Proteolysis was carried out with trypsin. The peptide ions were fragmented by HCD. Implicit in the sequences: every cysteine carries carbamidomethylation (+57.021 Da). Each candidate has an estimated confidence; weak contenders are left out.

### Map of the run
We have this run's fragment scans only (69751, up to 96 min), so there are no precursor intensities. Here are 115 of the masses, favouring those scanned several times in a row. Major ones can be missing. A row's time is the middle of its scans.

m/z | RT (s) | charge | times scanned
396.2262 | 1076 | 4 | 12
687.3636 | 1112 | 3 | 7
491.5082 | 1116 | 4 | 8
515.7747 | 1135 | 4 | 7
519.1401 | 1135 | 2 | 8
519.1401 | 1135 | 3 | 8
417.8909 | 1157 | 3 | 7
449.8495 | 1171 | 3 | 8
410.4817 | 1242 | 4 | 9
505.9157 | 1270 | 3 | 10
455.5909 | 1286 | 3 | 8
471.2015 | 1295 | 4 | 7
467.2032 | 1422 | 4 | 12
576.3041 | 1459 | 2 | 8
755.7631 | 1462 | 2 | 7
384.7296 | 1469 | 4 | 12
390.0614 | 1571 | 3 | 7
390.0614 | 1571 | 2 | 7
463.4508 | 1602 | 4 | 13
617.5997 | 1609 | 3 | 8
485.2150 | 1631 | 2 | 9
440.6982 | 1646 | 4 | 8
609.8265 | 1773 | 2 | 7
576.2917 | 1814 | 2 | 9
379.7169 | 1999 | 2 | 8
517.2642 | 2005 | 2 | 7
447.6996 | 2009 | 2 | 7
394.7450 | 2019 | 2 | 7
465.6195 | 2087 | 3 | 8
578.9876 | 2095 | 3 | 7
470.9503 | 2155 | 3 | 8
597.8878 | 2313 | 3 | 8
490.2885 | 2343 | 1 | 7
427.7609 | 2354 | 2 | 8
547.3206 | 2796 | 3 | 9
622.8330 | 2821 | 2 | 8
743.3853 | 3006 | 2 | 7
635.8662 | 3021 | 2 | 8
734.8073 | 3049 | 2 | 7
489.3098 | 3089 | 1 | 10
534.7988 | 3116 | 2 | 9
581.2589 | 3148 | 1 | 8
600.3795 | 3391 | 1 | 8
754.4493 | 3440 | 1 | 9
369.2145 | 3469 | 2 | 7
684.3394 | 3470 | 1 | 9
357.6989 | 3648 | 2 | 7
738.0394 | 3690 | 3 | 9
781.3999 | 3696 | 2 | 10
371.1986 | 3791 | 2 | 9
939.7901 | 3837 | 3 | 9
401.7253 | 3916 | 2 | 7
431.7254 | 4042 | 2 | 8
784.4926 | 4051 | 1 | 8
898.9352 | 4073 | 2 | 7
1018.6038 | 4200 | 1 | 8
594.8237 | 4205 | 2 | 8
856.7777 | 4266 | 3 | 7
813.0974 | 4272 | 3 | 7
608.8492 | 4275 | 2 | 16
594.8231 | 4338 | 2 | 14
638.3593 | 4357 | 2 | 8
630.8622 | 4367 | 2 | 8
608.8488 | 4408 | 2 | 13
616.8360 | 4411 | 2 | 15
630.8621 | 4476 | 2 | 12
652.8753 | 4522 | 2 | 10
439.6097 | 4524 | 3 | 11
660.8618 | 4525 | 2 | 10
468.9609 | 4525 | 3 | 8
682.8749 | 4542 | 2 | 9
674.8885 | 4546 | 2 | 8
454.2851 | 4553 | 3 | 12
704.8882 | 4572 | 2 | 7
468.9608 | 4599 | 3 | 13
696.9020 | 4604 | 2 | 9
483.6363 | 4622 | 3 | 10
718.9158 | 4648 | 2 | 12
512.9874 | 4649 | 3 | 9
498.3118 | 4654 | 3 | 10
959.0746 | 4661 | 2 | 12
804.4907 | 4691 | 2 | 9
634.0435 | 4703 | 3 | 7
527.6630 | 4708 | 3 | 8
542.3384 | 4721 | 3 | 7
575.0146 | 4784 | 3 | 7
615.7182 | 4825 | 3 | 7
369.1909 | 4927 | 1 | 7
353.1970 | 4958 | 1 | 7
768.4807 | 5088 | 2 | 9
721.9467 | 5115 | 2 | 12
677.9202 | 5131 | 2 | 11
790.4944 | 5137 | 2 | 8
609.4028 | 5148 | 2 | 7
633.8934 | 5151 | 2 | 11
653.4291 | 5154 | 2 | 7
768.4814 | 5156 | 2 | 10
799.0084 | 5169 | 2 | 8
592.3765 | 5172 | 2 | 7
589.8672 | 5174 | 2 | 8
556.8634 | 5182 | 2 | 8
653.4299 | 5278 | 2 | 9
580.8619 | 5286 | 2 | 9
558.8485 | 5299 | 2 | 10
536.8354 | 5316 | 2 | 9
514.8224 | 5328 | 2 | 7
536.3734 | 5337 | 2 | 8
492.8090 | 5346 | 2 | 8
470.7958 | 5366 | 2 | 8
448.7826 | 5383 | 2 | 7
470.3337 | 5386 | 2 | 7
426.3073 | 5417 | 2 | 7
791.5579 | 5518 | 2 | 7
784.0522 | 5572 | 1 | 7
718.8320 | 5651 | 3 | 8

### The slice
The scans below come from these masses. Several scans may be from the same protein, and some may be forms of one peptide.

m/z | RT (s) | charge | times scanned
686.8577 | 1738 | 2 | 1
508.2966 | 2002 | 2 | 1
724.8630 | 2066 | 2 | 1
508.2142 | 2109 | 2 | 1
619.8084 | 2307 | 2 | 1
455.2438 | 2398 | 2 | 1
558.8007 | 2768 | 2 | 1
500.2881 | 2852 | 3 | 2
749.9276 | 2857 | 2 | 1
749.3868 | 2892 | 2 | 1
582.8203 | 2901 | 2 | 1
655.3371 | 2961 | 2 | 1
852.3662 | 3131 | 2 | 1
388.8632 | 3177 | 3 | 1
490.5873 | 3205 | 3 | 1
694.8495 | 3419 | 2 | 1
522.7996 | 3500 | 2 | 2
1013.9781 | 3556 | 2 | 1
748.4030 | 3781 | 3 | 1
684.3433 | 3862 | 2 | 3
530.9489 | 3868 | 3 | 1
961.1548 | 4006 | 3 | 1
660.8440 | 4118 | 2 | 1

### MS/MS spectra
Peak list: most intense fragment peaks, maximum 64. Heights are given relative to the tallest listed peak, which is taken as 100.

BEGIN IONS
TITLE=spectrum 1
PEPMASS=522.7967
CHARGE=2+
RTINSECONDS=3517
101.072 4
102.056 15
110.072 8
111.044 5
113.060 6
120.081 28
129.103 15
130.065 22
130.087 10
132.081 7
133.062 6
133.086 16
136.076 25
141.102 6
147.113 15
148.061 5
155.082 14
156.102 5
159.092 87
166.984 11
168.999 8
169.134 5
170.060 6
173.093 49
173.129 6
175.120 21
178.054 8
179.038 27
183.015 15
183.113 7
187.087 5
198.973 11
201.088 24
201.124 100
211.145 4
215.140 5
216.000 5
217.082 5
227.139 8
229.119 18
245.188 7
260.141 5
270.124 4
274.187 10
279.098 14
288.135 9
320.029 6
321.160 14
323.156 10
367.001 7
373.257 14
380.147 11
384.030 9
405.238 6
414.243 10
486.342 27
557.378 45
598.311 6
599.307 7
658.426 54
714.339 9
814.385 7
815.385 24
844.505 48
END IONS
Putative IDs:
1. AEWTALVVR [very high]
Matched peaks: 102.056: imm E | 159.092: imm W | 173.093: a2 | 175.120: y1 | 201.088: b2 | 274.187: y2 | 373.257: y3 | 414.243: y7-NH3²⁺ | 486.342: y4 | 557.378: y5 | 658.426: y6 | 844.505: y7

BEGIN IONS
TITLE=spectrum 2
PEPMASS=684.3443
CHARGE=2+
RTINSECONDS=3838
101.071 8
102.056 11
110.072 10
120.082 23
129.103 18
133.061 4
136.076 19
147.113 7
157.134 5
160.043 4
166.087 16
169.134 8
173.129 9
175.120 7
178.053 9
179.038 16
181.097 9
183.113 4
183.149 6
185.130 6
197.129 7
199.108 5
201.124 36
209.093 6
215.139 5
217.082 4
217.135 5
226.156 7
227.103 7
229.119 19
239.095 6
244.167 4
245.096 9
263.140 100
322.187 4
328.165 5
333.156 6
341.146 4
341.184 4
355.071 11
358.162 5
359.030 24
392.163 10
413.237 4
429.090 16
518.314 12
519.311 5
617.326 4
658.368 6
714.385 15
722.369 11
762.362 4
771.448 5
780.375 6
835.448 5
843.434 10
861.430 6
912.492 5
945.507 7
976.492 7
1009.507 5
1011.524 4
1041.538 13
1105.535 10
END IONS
Putative IDs:
1. DLESSLGM(ox)PVFR as its M+1 isotope [moderate]
Matched peaks: 102.056: imm E | 120.082: imm F | 175.120: y1 | 201.124: a2 | 229.119: b2 | 322.187: y2 | 358.162: b3 | 518.314: y4 | 617.326: y11-H2O²⁺ | 658.368: y6-CH4SO | 722.369: y6 | 771.448: y7-CH4SO | 835.448: y7 | 1009.507: y9

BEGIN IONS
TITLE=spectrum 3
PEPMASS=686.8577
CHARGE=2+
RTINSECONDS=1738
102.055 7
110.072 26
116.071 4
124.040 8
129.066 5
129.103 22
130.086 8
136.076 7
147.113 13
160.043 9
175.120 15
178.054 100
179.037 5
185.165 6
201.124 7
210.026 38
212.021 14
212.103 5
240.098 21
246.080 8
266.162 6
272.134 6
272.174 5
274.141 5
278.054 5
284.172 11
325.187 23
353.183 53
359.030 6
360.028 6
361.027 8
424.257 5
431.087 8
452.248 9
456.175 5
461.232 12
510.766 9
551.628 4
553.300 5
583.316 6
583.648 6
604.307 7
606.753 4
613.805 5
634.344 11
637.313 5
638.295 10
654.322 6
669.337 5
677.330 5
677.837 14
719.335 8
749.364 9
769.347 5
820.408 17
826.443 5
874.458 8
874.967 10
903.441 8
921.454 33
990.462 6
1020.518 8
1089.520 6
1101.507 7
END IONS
Putative IDs:
1. (pyro)-QQIVTADHNVHK [very high]
Matched peaks: 110.072: imm H | 129.103: y1-H2O | 130.086: y1-NH3 | 147.113: y1 | 201.124: internal-VT | 212.103: a2 | 240.098: b2 | 266.162: y2-H2O | 284.172: y2 | 325.187: a3 | 353.183: b3 | 424.257: a4 | 452.248: b4 | 461.232: y8²⁺ | 510.766: y9²⁺ | 553.300: b5 | 613.805: b11²⁺ | 634.344: y5 | 749.364: y6 | 820.408: y7 | 903.441: y8-H2O | 921.454: y8 | 990.462: b9 | 1020.518: y9

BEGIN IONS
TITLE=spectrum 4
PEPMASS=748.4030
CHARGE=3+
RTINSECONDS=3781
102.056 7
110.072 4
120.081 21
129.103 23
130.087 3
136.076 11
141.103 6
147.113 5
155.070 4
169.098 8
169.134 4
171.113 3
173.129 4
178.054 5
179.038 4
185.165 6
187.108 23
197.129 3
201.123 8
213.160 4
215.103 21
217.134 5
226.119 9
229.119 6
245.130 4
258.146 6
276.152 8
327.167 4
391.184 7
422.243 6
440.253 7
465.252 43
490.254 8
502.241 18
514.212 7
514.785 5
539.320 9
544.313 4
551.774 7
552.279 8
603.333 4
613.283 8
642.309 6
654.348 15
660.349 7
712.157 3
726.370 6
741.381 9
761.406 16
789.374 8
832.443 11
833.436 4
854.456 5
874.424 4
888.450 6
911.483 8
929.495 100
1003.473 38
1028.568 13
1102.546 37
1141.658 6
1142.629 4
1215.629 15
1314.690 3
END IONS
Putative IDs:
1. DVFKPGTE(me)DVIVPAGTLVDEK [very low]
2. DVFK(me)PGTEDVIVPAGTLVDEK [very low]
3. D(me)VFKPGTEDVIVPAGTLVDEK [very low]
4. DVFKPGTED(me)VIVPAGTLVDEK [very low]
The peaks do not settle the modification site.
Matched peaks, assuming the first: 102.056: imm E | 120.081: imm F | 129.103: y1-H2O | 130.087: y1-NH3 | 141.103: internal-PA-CO | 147.113: y1 | 169.098: internal-PA | 169.134: internal-VP-CO | 185.165: internal-VI-CO | 187.108: a2 | 197.129: internal-VP | 213.160: internal-VI | 215.103: b2 | 226.119: internal-PAG | 258.146: y2-H2O | 276.152: y2 | 327.167: internal-PAGT | 391.184: y3 | 440.253: internal-PAGTL | 465.252: y9²⁺ | 490.254: y4 | 502.241: b9²⁺ | 514.212: internal-PGTE(me)D | 514.785: y10²⁺ | 539.320: internal-PAGTLV | 551.774: b10²⁺ | 552.279: b10²⁺+i | 603.333: y5 | 613.283: internal-PGTE(me)DV | 761.406: y7 | 832.443: y8 | 888.450: b8 | 911.483: y9-H2O | 929.495: y9 | 1003.473: b9 | 1028.568: y10 | 1102.546: b10 | 1141.658: y11 | 1215.629: b11 | 1314.690: b12

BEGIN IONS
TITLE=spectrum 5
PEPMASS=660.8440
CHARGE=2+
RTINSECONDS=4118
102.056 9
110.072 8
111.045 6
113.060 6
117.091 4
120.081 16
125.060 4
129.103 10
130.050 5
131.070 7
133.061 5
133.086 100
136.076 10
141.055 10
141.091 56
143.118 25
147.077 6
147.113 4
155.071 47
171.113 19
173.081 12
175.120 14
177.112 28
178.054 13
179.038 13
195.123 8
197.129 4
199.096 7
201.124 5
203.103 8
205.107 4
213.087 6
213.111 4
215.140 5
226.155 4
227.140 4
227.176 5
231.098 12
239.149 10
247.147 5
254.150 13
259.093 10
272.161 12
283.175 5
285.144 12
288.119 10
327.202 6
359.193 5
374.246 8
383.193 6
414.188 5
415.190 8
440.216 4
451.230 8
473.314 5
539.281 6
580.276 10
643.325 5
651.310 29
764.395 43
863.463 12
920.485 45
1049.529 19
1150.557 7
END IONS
Putative IDs:
1. GLTEGVLAEFER [very high]
Matched peaks: 102.056: imm E | 120.081: imm F | 143.118: a2 | 171.113: b2 | 175.120: y1 | 254.150: b3-H2O | 272.161: b3 | 288.119: internal-TEG | 383.193: b4-H2O | 440.216: b5-H2O | 451.230: y3 | 539.281: b6-H2O | 580.276: y4 | 651.310: y5 | 764.395: y6 | 863.463: y7 | 920.485: y8 | 1049.529: y9

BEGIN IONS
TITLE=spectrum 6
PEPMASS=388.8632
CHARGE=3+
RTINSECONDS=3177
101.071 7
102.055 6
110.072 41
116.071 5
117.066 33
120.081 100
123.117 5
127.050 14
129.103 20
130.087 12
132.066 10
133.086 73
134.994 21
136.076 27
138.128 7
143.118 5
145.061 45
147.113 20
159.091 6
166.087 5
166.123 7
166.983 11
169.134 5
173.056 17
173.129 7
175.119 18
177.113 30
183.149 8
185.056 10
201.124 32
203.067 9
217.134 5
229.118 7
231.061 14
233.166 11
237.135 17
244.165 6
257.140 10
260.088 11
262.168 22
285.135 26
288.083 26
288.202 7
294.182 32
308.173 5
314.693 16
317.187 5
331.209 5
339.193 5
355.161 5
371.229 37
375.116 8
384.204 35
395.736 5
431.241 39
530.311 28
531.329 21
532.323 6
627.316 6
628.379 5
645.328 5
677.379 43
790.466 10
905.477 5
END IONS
Putative IDs:
1. SGDDLFVHFK [very high]
Matched peaks: 110.072: imm H | 117.066: a2 | 120.081: imm F | 127.050: b2-H2O | 129.103: y1-H2O | 130.087: y1-NH3 | 145.061: b2 | 147.113: y1 | 173.056: internal-GD | 201.124: internal-DL-CO | 203.067: internal-DD-CO | 229.118: internal-DL | 231.061: internal-DD | 237.135: internal-VH | 257.140: internal-HF-CO | 260.088: b3 | 285.135: internal-HF | 288.083: internal-GDD | 294.182: y2 | 339.193: y5²⁺ | 375.116: b4 | 384.204: internal-FVH | 395.736: y6²⁺ | 431.241: y3 | 530.311: y4 | 677.379: y5 | 790.466: y6

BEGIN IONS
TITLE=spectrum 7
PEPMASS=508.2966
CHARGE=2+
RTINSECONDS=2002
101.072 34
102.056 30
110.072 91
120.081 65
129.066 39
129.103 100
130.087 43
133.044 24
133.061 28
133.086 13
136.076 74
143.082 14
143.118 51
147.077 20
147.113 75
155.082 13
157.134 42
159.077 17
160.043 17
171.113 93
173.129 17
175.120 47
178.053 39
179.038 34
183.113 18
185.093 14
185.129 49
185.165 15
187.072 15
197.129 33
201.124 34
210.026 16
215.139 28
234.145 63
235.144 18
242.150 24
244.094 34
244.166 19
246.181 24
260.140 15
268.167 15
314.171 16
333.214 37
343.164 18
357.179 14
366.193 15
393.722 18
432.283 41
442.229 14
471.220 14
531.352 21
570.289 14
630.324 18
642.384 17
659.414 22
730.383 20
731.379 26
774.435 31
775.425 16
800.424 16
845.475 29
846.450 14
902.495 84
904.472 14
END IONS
Putative IDs:
1. LGADQVVVSK [very high]
Matched peaks: 101.072: imm Q | 129.103: y1-H2O | 130.087: y1-NH3 | 143.118: a2 | 147.113: y1 | 171.113: b2 | 234.145: y2 | 242.150: b3 | 244.094: internal-GAD | 333.214: y3 | 343.164: internal-DQV | 357.179: b4 | 432.283: y4 | 442.229: internal-DQVV | 531.352: y5 | 642.384: y6-NH3 | 659.414: y6 | 774.435: y7 | 845.475: y8 | 902.495: y9

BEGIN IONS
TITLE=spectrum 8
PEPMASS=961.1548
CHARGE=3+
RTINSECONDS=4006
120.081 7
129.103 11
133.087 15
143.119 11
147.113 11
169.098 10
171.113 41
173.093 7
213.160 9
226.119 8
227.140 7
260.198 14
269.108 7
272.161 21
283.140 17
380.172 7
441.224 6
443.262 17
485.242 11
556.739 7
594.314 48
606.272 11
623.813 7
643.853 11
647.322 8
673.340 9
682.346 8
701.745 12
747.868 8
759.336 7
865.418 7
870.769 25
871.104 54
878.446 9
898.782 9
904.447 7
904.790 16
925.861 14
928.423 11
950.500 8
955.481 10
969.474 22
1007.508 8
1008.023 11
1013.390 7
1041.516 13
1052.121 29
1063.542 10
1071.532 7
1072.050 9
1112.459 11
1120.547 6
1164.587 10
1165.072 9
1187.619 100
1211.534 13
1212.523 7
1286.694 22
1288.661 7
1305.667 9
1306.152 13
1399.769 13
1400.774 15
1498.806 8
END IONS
Putative IDs:
1. VATPANWQDGDEVVIVPSLKDEEEIK [high]
Matched peaks: 129.103: y1-H2O | 143.119: a2 | 147.113: y1 | 171.113: b2 | 260.198: y2 | 272.161: b3 | 283.140: internal-PAN | 594.314: y10²⁺ | 643.853: y11²⁺ | 647.322: y5 | 870.769: y23³⁺ | 871.104: y23³⁺+i | 955.481: precursor-NH3³⁺ | 1007.508: y18²⁺ | 1164.587: y20²⁺ | 1187.619: y10 | 1286.694: y11 | 1305.667: y23²⁺ | 1399.769: y12 | 1400.774: y12+i

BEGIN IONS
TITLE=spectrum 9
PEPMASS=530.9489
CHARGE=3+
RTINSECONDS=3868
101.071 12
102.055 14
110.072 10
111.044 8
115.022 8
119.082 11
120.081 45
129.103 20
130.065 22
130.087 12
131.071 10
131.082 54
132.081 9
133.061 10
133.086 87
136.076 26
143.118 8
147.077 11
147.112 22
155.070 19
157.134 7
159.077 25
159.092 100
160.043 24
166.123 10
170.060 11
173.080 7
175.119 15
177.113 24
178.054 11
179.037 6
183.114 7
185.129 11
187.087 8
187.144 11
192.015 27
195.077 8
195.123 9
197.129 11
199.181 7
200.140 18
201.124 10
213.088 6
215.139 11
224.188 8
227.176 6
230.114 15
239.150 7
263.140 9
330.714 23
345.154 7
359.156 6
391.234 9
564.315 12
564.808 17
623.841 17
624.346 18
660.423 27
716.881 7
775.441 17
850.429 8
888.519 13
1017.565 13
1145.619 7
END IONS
Putative IDs:
1. SAWTQELDLRPFK [very high]
Matched peaks: 101.071: imm Q | 102.055: imm E | 120.081: imm F | 129.103: y1-H2O | 130.087: y1-NH3 | 131.082: a2 | 147.112: y1 | 159.077: b2 | 159.092: imm W | 230.114: internal-TQ | 330.714: y5²⁺ | 345.154: b3 | 359.156: internal-TQE | 391.234: y3 | 564.315: y9-H2O²⁺ | 564.808: y9-NH3²⁺ | 623.841: y10²⁺ | 624.346: y10²⁺+i | 660.423: y5 | 716.881: y11²⁺ | 775.441: y6 | 888.519: y7 | 1017.565: y8 | 1145.619: y9

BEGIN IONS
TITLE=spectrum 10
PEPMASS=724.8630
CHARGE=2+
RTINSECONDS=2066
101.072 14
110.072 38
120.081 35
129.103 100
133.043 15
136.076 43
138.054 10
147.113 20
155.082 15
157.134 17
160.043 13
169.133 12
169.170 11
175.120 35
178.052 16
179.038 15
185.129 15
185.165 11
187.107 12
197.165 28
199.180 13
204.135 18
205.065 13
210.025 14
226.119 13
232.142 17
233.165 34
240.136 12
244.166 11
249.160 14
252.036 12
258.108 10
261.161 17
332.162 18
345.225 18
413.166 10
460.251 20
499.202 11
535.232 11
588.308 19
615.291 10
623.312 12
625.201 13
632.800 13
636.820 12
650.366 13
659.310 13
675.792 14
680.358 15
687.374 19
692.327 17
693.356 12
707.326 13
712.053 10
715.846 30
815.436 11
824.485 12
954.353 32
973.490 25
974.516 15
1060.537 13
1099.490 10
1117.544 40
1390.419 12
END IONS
Putative IDs:
1. IAM(ox)GSGTQVQDIGR [very high]
Matched peaks: 101.072: imm Q | 157.134: a2 | 175.120: y1 | 185.129: b2 | 232.142: y2 | 332.162: b3 | 345.225: y3 | 460.251: y4 | 588.308: y5 | 632.800: y12²⁺ | 659.310: y13-H2O²⁺ | 687.374: y6 | 715.846: precursor-H2O²⁺ | 815.436: y7 | 973.490: y9 | 1060.537: y10 | 1117.544: y11

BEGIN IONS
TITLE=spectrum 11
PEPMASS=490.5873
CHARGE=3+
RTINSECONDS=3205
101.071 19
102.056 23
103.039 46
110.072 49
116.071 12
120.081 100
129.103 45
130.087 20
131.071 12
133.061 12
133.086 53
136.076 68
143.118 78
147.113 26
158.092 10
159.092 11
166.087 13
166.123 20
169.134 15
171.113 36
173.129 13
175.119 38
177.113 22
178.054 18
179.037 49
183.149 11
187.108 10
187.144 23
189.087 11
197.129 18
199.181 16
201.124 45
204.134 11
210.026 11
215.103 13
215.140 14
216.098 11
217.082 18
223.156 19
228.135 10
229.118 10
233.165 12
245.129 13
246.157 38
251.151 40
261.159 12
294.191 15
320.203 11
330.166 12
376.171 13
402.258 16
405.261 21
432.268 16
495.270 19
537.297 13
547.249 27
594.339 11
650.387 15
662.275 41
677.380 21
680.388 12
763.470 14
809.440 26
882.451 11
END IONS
Putative IDs:
1. HLPFVTIDGEDAR [very high]
Matched peaks: 102.056: imm E | 110.072: imm H | 120.081: imm F | 158.092: y1-NH3 | 175.119: y1 | 223.156: a2 | 246.157: y2 | 251.151: b2 | 330.166: internal-TID | 495.270: b4 | 547.249: y5 | 594.339: b5 | 662.275: y6 | 677.380: b6-H2O

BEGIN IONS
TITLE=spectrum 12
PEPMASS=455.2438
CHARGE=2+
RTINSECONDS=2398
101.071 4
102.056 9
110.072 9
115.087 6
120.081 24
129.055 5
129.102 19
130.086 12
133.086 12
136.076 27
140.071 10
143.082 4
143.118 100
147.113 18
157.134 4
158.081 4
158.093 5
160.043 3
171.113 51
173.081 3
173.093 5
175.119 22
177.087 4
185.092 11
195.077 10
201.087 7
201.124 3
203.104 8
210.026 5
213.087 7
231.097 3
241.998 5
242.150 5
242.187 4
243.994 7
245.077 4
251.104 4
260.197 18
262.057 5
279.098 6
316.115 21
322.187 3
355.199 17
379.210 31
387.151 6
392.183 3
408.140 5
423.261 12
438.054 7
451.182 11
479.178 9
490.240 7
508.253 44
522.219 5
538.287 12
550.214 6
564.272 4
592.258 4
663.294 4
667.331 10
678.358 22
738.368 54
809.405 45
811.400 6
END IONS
Putative IDs:
1. VAAEDYLK as its M+1 isotope [very high]
Matched peaks: 102.056: imm E | 115.087: internal-AA-CO | 129.102: y1-H2O | 130.086: y1-NH3 | 136.076: imm Y | 143.082: internal-AA | 143.118: a2 | 147.113: y1 | 171.113: b2 | 173.093: internal-AE-CO | 201.087: internal-AE | 242.150: b3 | 242.187: y2-H2O | 245.077: internal-ED | 251.104: internal-DY-CO | 260.197: y2 | 279.098: internal-DY | 316.115: internal-AED | 387.151: internal-AAED | 392.183: internal-DYL | 408.140: internal-EDY | 423.261: y3 | 479.178: internal-AEDY | 538.287: y4 | 667.331: y5 | 738.368: y6 | 809.405: y7

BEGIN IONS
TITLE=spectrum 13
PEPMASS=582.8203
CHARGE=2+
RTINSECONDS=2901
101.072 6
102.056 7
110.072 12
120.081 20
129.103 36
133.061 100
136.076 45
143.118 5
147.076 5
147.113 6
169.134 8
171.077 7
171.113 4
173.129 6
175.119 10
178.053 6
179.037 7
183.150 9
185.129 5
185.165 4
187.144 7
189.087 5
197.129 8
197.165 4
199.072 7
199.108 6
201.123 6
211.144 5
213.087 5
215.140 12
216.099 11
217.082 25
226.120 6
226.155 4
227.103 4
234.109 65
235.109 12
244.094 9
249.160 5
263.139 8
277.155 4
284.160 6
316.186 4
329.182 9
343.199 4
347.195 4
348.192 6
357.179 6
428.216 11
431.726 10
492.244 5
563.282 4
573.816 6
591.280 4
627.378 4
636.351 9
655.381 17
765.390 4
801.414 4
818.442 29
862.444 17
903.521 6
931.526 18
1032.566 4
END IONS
Putative IDs:
1. KVDQLAYLTN [very high]
Matched peaks: 101.072: imm Q | 133.061: y1 | 136.076: imm Y | 185.129: internal-LA | 187.144: internal-LT-CO | 197.129: internal-LT-H2O | 211.144: b2-NH3 | 215.140: internal-LT | 216.099: y2-H2O | 217.082: y2-NH3 | 234.109: y2 | 235.109: internal-AY | 244.094: internal-DQ | 249.160: internal-YL-CO | 277.155: internal-YL | 284.160: b5-NH3²⁺ | 329.182: y3-H2O | 343.199: b3 | 347.195: y3 | 348.192: internal-LAY | 357.179: internal-DQL | 428.216: internal-DQLA | 492.244: y4-H2O | 563.282: y5-H2O | 573.816: precursor-H2O²⁺ | 655.381: b6 | 801.414: b7-NH3 | 818.442: b7 | 931.526: b8 | 1032.566: b9

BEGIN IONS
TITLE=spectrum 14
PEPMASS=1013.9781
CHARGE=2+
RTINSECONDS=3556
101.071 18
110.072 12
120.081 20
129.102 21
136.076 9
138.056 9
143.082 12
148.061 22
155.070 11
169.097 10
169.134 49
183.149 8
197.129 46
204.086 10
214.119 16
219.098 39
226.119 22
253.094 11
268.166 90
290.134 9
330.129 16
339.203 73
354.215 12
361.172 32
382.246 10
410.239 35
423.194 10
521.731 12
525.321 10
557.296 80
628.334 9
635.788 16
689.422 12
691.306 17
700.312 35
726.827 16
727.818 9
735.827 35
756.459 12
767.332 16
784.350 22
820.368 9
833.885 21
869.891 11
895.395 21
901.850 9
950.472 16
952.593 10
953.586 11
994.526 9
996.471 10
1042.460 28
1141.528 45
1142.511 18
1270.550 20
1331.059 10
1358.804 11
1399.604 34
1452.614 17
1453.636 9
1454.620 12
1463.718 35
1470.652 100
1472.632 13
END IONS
Putative IDs:
1. N(deam)HVAGGTEQFVEEAPVAAAE [high]
Matched peaks: 101.071: imm Q | 110.072: imm H | 120.081: imm F | 143.082: internal-AA | 148.061: y1 | 169.097: internal-AP | 169.134: internal-PV-CO | 197.129: internal-PV | 214.119: internal-AAA | 219.098: y2 | 253.094: b2 | 268.166: internal-APV | 290.134: y3 | 330.129: internal-EEA | 339.203: internal-APVA | 361.172: y4 | 410.239: internal-PVAAA | 423.194: b4 | 521.731: b10²⁺ | 557.296: y6 | 628.334: y7 | 635.788: b12²⁺ | 691.306: b13-H2O²⁺ | 700.312: b13²⁺ | 726.827: b14-H2O²⁺ | 735.827: b14²⁺ | 767.332: b8 | 784.350: b15²⁺ | 833.885: b16²⁺ | 895.395: b9 | 1042.460: b10 | 1141.528: b11 | 1270.550: b12 | 1399.604: b13 | 1452.614: b14-H2O | 1453.636: b14-NH3 | 1470.652: b14

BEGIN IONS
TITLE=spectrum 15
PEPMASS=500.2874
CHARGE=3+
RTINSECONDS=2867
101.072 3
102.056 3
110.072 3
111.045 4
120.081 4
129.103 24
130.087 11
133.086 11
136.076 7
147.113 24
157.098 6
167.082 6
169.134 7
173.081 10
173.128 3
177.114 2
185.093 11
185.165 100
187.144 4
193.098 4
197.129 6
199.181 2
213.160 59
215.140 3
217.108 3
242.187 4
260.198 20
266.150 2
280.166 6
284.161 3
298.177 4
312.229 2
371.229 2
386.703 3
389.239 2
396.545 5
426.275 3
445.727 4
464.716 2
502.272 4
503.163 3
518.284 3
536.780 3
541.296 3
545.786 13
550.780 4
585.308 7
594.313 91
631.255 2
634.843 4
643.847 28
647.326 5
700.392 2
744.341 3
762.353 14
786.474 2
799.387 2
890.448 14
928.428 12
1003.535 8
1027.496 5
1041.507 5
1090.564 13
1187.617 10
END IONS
Relative to scan 8, the neutral mass is about 1382.60 Da lighter. Recurring here: scan 8's y1, y2, y5, y10, y10²⁺ and y11²⁺.
Putative IDs:
1. VIVPSLKDEEEIK [very high]
Matched peaks: 102.056: imm E | 129.103: y1-H2O | 130.087: y1-NH3 | 147.113: y1 | 157.098: internal-PS-CO | 167.082: internal-PS-H2O | 169.134: internal-VP-CO | 185.093: internal-PS | 185.165: a2 | 197.129: internal-VP | 213.160: b2 | 242.187: y2-H2O | 260.198: y2 | 266.150: internal-VPS-H2O | 280.166: internal-PSL-H2O | 284.161: internal-VPS | 298.177: internal-PSL | 312.229: b3 | 371.229: y3-H2O | 389.239: y3 | 396.545: y10³⁺ | 426.275: internal-PSLK | 445.727: y7²⁺ | 502.272: y8²⁺ | 503.163: internal-DEEE | 518.284: y4 | 536.780: y9-H2O²⁺ | 541.296: internal-PSLKD | 545.786: y9²⁺ | 585.308: y10-H2O²⁺ | 594.313: y10²⁺ | 634.843: y11-H2O²⁺ | 643.847: y11²⁺ | 647.326: y5 | 700.392: y12²⁺ | 744.341: y6-H2O | 762.353: y6 | 890.448: y7 | 1003.535: y8 | 1090.564: y9 | 1187.617: y10

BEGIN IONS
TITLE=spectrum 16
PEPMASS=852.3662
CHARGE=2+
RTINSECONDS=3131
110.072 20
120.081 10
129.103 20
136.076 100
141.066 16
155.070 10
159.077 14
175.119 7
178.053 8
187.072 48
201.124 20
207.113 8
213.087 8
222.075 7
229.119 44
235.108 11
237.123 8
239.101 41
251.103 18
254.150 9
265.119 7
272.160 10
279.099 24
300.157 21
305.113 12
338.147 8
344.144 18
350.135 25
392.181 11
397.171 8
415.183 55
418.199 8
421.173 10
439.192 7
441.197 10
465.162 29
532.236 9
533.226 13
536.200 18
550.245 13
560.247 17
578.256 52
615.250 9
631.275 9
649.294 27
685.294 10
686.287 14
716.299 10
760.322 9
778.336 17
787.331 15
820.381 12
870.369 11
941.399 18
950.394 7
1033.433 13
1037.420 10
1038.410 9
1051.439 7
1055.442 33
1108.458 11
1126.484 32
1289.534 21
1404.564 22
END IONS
Putative IDs:
1. ADIDYANYEAHTTYG [very high]
Matched peaks: 110.072: imm H | 136.076: imm Y | 159.077: a2 | 187.072: b2 | 201.124: internal-DI-CO | 207.113: internal-YA-CO | 229.119: internal-DI | 235.108: internal-YA | 237.123: internal-TY-CO | 239.101: y2 | 251.103: internal-DY-CO | 265.119: internal-TY | 272.160: a3 | 279.099: internal-DY | 300.157: b3 | 338.147: internal-EAH | 344.144: internal-DID | 350.135: internal-DYA | 392.181: internal-IDY | 397.171: b4-H2O | 415.183: b4 | 439.192: internal-EAHT | 441.197: y4 | 560.247: y5-H2O | 578.256: b5 | 631.275: b6-H2O | 649.294: b6 | 760.322: y7-H2O | 778.336: y7 | 941.399: y8 | 1037.420: b9-H2O | 1038.410: b9-NH3 | 1055.442: b9 | 1108.458: b10-H2O | 1126.484: b10 | 1289.534: y11 | 1404.564: y12

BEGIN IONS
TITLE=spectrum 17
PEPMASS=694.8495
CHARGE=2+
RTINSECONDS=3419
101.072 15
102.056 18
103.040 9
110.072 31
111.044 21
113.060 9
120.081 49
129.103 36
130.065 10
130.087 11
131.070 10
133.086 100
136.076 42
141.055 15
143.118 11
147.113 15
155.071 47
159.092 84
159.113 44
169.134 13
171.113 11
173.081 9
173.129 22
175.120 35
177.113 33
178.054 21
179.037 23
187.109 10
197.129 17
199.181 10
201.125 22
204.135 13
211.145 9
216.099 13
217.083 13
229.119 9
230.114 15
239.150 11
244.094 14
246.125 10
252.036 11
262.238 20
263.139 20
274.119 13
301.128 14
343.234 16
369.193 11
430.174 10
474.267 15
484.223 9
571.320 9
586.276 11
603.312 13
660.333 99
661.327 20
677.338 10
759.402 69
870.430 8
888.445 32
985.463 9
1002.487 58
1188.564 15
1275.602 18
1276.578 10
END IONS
Putative IDs:
1. ISWNEVGEEAVR [very high]
Matched peaks: 102.056: imm E | 159.092: imm W | 173.129: a2 | 175.120: y1 | 201.125: b2 | 369.193: b3-H2O | 430.174: internal-WNE | 474.267: y4 | 484.223: b4-NH3 | 603.312: y5 | 660.333: y6 | 759.402: y7 | 870.430: y8-H2O | 888.445: y8 | 985.463: y9-NH3 | 1002.487: y9 | 1188.564: y10 | 1275.602: y11

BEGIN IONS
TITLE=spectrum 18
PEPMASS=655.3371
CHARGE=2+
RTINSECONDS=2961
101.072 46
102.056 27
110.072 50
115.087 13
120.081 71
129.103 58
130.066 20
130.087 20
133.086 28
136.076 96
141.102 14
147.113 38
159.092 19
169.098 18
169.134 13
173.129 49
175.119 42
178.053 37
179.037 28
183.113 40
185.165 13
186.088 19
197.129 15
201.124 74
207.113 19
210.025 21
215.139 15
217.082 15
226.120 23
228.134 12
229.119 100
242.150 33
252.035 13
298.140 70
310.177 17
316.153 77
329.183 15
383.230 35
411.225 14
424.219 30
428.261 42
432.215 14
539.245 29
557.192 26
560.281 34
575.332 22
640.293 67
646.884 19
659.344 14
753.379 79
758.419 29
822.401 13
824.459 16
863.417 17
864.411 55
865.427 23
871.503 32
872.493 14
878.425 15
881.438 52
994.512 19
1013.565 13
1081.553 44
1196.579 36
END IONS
Putative IDs:
1. IDSLQLTDNYK [very high]
Matched peaks: 101.072: imm Q | 129.103: y1-H2O | 130.087: y1-NH3 | 136.076: imm Y | 147.113: y1 | 197.129: internal-LT-H2O | 201.124: a2 | 215.139: internal-LT | 217.082: internal-TD | 229.119: b2 | 242.150: internal-LQ | 298.140: b3-H2O | 310.177: y2 | 316.153: b3 | 329.183: internal-SLQ | 411.225: b4-H2O | 424.219: y3 | 432.215: y7-H2O²⁺ | 539.245: y4 | 640.293: y5 | 753.379: y6 | 863.417: y7-H2O | 864.411: y7-NH3 | 881.438: y7 | 994.512: y8 | 1081.553: y9 | 1196.579: y10

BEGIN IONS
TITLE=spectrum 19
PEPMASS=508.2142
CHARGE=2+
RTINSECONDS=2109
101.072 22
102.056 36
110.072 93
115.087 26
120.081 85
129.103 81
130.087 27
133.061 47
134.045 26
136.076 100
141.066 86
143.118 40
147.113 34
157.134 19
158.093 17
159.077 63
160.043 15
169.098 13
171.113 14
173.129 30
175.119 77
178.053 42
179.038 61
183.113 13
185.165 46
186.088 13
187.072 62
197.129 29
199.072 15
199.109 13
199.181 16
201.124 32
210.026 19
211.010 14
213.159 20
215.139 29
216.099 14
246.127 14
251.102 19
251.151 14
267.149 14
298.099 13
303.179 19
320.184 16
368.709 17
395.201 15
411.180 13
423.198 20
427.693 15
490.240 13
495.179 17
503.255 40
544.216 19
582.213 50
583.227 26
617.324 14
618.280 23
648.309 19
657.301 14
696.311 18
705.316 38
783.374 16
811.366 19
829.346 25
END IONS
Putative IDs:
1. ADGDLHCLD [moderate]
Matched peaks: 110.072: imm H | 134.045: y1 | 159.077: a2 | 187.072: b2 | 216.099: a3 | 544.216: y4 | 657.301: y5 | 829.346: y7

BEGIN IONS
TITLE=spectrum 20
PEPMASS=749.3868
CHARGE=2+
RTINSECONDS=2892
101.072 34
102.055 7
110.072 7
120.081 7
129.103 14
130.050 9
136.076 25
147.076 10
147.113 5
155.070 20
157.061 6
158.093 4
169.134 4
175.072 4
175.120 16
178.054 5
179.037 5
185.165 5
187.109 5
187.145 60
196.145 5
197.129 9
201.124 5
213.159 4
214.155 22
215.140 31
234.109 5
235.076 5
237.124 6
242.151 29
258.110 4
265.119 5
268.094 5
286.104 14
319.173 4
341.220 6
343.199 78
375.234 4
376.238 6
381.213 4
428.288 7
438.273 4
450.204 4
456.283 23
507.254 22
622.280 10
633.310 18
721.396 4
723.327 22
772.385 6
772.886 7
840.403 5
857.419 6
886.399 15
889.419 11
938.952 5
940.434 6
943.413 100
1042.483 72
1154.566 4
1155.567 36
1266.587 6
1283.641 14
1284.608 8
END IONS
Putative IDs:
1. TIQIVGYTDSTGSR [very high]
Matched peaks: 101.072: imm Q | 136.076: imm Y | 158.093: y1-NH3 | 175.120: y1 | 185.165: internal-IV-CO | 187.145: a2 | 197.129: b2-H2O | 213.159: internal-IV | 214.155: internal-IQ-CO | 215.140: b2 | 237.124: internal-YT-CO | 242.151: internal-IQ | 265.119: internal-YT | 319.173: y3 | 341.220: internal-QIV | 343.199: b3 | 428.288: a4 | 438.273: b4-H2O | 456.283: b4 | 507.254: y5 | 622.280: y6 | 633.310: y12-H2O²⁺ | 723.327: y7 | 886.399: y8 | 943.413: y9 | 1042.483: y10 | 1155.567: y11

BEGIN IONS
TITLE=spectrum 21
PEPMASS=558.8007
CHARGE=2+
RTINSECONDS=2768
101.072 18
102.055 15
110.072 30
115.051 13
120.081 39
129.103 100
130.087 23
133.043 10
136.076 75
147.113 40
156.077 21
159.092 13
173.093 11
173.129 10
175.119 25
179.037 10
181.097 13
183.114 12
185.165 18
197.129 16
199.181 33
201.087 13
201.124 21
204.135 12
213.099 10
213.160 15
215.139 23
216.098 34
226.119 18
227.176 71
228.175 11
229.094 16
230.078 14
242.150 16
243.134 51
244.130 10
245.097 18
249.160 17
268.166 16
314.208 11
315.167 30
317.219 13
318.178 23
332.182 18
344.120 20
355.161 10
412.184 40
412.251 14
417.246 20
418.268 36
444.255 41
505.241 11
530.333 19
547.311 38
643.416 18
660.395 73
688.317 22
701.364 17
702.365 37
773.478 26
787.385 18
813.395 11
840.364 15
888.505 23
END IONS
Putative IDs:
1. GGNDLLETGIK [very high]
Matched peaks: 102.055: imm E | 115.051: b2 | 129.103: y1-H2O | 130.087: y1-NH3 | 147.113: y1 | 229.094: b3 | 317.219: y3 | 344.120: b4 | 418.268: y4 | 547.311: y5 | 660.395: y6 | 773.478: y7 | 888.505: y8

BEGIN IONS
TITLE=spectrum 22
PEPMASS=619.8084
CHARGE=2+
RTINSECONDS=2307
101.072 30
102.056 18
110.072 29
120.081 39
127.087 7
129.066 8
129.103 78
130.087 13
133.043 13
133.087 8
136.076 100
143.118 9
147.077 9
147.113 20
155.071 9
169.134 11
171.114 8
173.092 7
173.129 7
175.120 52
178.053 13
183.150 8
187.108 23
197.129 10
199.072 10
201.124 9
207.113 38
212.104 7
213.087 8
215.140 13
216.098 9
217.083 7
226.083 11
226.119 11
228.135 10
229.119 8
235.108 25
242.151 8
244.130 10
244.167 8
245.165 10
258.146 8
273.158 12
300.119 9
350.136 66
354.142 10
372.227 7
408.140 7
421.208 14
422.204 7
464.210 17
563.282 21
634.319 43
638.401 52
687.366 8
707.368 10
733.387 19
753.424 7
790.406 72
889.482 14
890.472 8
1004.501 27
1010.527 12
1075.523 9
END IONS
Putative IDs:
1. YADVGVAVSSDR [very high]
Matched peaks: 136.076: imm Y | 143.118: internal-VA-CO | 171.114: internal-VA | 175.120: y1 | 187.108: internal-VS | 207.113: a2 | 228.135: internal-GVA | 235.108: b2 | 258.146: internal-AVS | 350.136: b3 | 464.210: y4 | 563.282: y5 | 634.319: y6 | 733.387: y7 | 790.406: y8 | 889.482: y9 | 1004.501: y10

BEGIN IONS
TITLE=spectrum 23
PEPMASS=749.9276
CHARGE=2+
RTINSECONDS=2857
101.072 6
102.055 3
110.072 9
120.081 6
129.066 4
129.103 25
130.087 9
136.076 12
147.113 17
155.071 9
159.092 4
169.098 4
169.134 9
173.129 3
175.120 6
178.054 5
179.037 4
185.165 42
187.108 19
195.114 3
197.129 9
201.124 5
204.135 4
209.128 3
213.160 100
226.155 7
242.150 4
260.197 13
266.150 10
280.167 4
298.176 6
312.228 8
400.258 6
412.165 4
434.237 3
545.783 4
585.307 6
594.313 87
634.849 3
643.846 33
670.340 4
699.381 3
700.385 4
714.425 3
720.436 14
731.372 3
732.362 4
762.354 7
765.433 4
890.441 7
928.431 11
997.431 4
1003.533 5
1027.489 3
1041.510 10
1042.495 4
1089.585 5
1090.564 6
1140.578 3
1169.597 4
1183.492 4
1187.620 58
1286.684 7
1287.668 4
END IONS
Same neutral mass as scan 15, in a different charge state and at about the same time. The peaks in common include scan 15's y7, y8, y9, y9²⁺, y10, y10²⁺, y11²⁺ and y12²⁺.
Putative IDs:
1. VIVPSLKDEEEIK [very high]
Matched peaks: 102.055: imm E | 129.103: y1-H2O | 130.087: y1-NH3 | 147.113: y1 | 169.134: internal-VP-CO | 173.129: internal-SL-CO | 185.165: a2 | 197.129: internal-VP | 201.124: internal-SL | 213.160: b2 | 260.197: y2 | 280.167: internal-PSL-H2O | 298.176: internal-PSL | 312.228: b3 | 545.783: y9²⁺ | 585.307: y10-H2O²⁺ | 594.313: y10²⁺ | 643.846: y11²⁺ | 670.340: internal-PSLKDE | 700.385: y12²⁺ | 762.354: y6 | 890.441: y7 | 1003.533: y8 | 1090.564: y9 | 1169.597: y10-H2O | 1187.620: y10 | 1286.684: y11

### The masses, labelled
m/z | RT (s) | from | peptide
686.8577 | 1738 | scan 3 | (pyro)-QQIVTADHNVHK
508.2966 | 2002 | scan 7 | LGADQVVVSK
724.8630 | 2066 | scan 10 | IAM(ox)GSGTQVQDIGR
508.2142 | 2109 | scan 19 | ADGDLHCLD (uncertain)
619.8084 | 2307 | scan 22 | YADVGVAVSSDR
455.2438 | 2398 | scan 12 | VAAEDYLK as its M+1 isotope
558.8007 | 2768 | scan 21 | GGNDLLETGIK
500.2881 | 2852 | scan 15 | VIVPSLKDEEEIK
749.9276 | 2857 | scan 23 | VIVPSLKDEEEIK
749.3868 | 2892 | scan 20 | TIQIVGYTDSTGSR
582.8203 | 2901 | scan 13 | KVDQLAYLTN
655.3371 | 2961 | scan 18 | IDSLQLTDNYK
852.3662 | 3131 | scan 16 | ADIDYANYEAHTTYG
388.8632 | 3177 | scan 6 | SGDDLFVHFK
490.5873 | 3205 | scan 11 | HLPFVTIDGEDAR
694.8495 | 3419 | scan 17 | ISWNEVGEEAVR
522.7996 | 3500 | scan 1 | AEWTALVVR
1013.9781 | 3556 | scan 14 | N(deam)HVAGGTEQFVEEAPVAAAE
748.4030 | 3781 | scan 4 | DVFKPGTE(me)DVIVPAGTLVDEK (site uncertain)
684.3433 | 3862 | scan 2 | DLESSLGM(ox)PVFR as its M+1 isotope (uncertain)
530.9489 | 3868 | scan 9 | SAWTQELDLRPFK
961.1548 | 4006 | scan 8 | VATPANWQDGDEVVIVPSLKDEEEIK
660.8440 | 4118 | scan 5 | GLTEGVLAEFER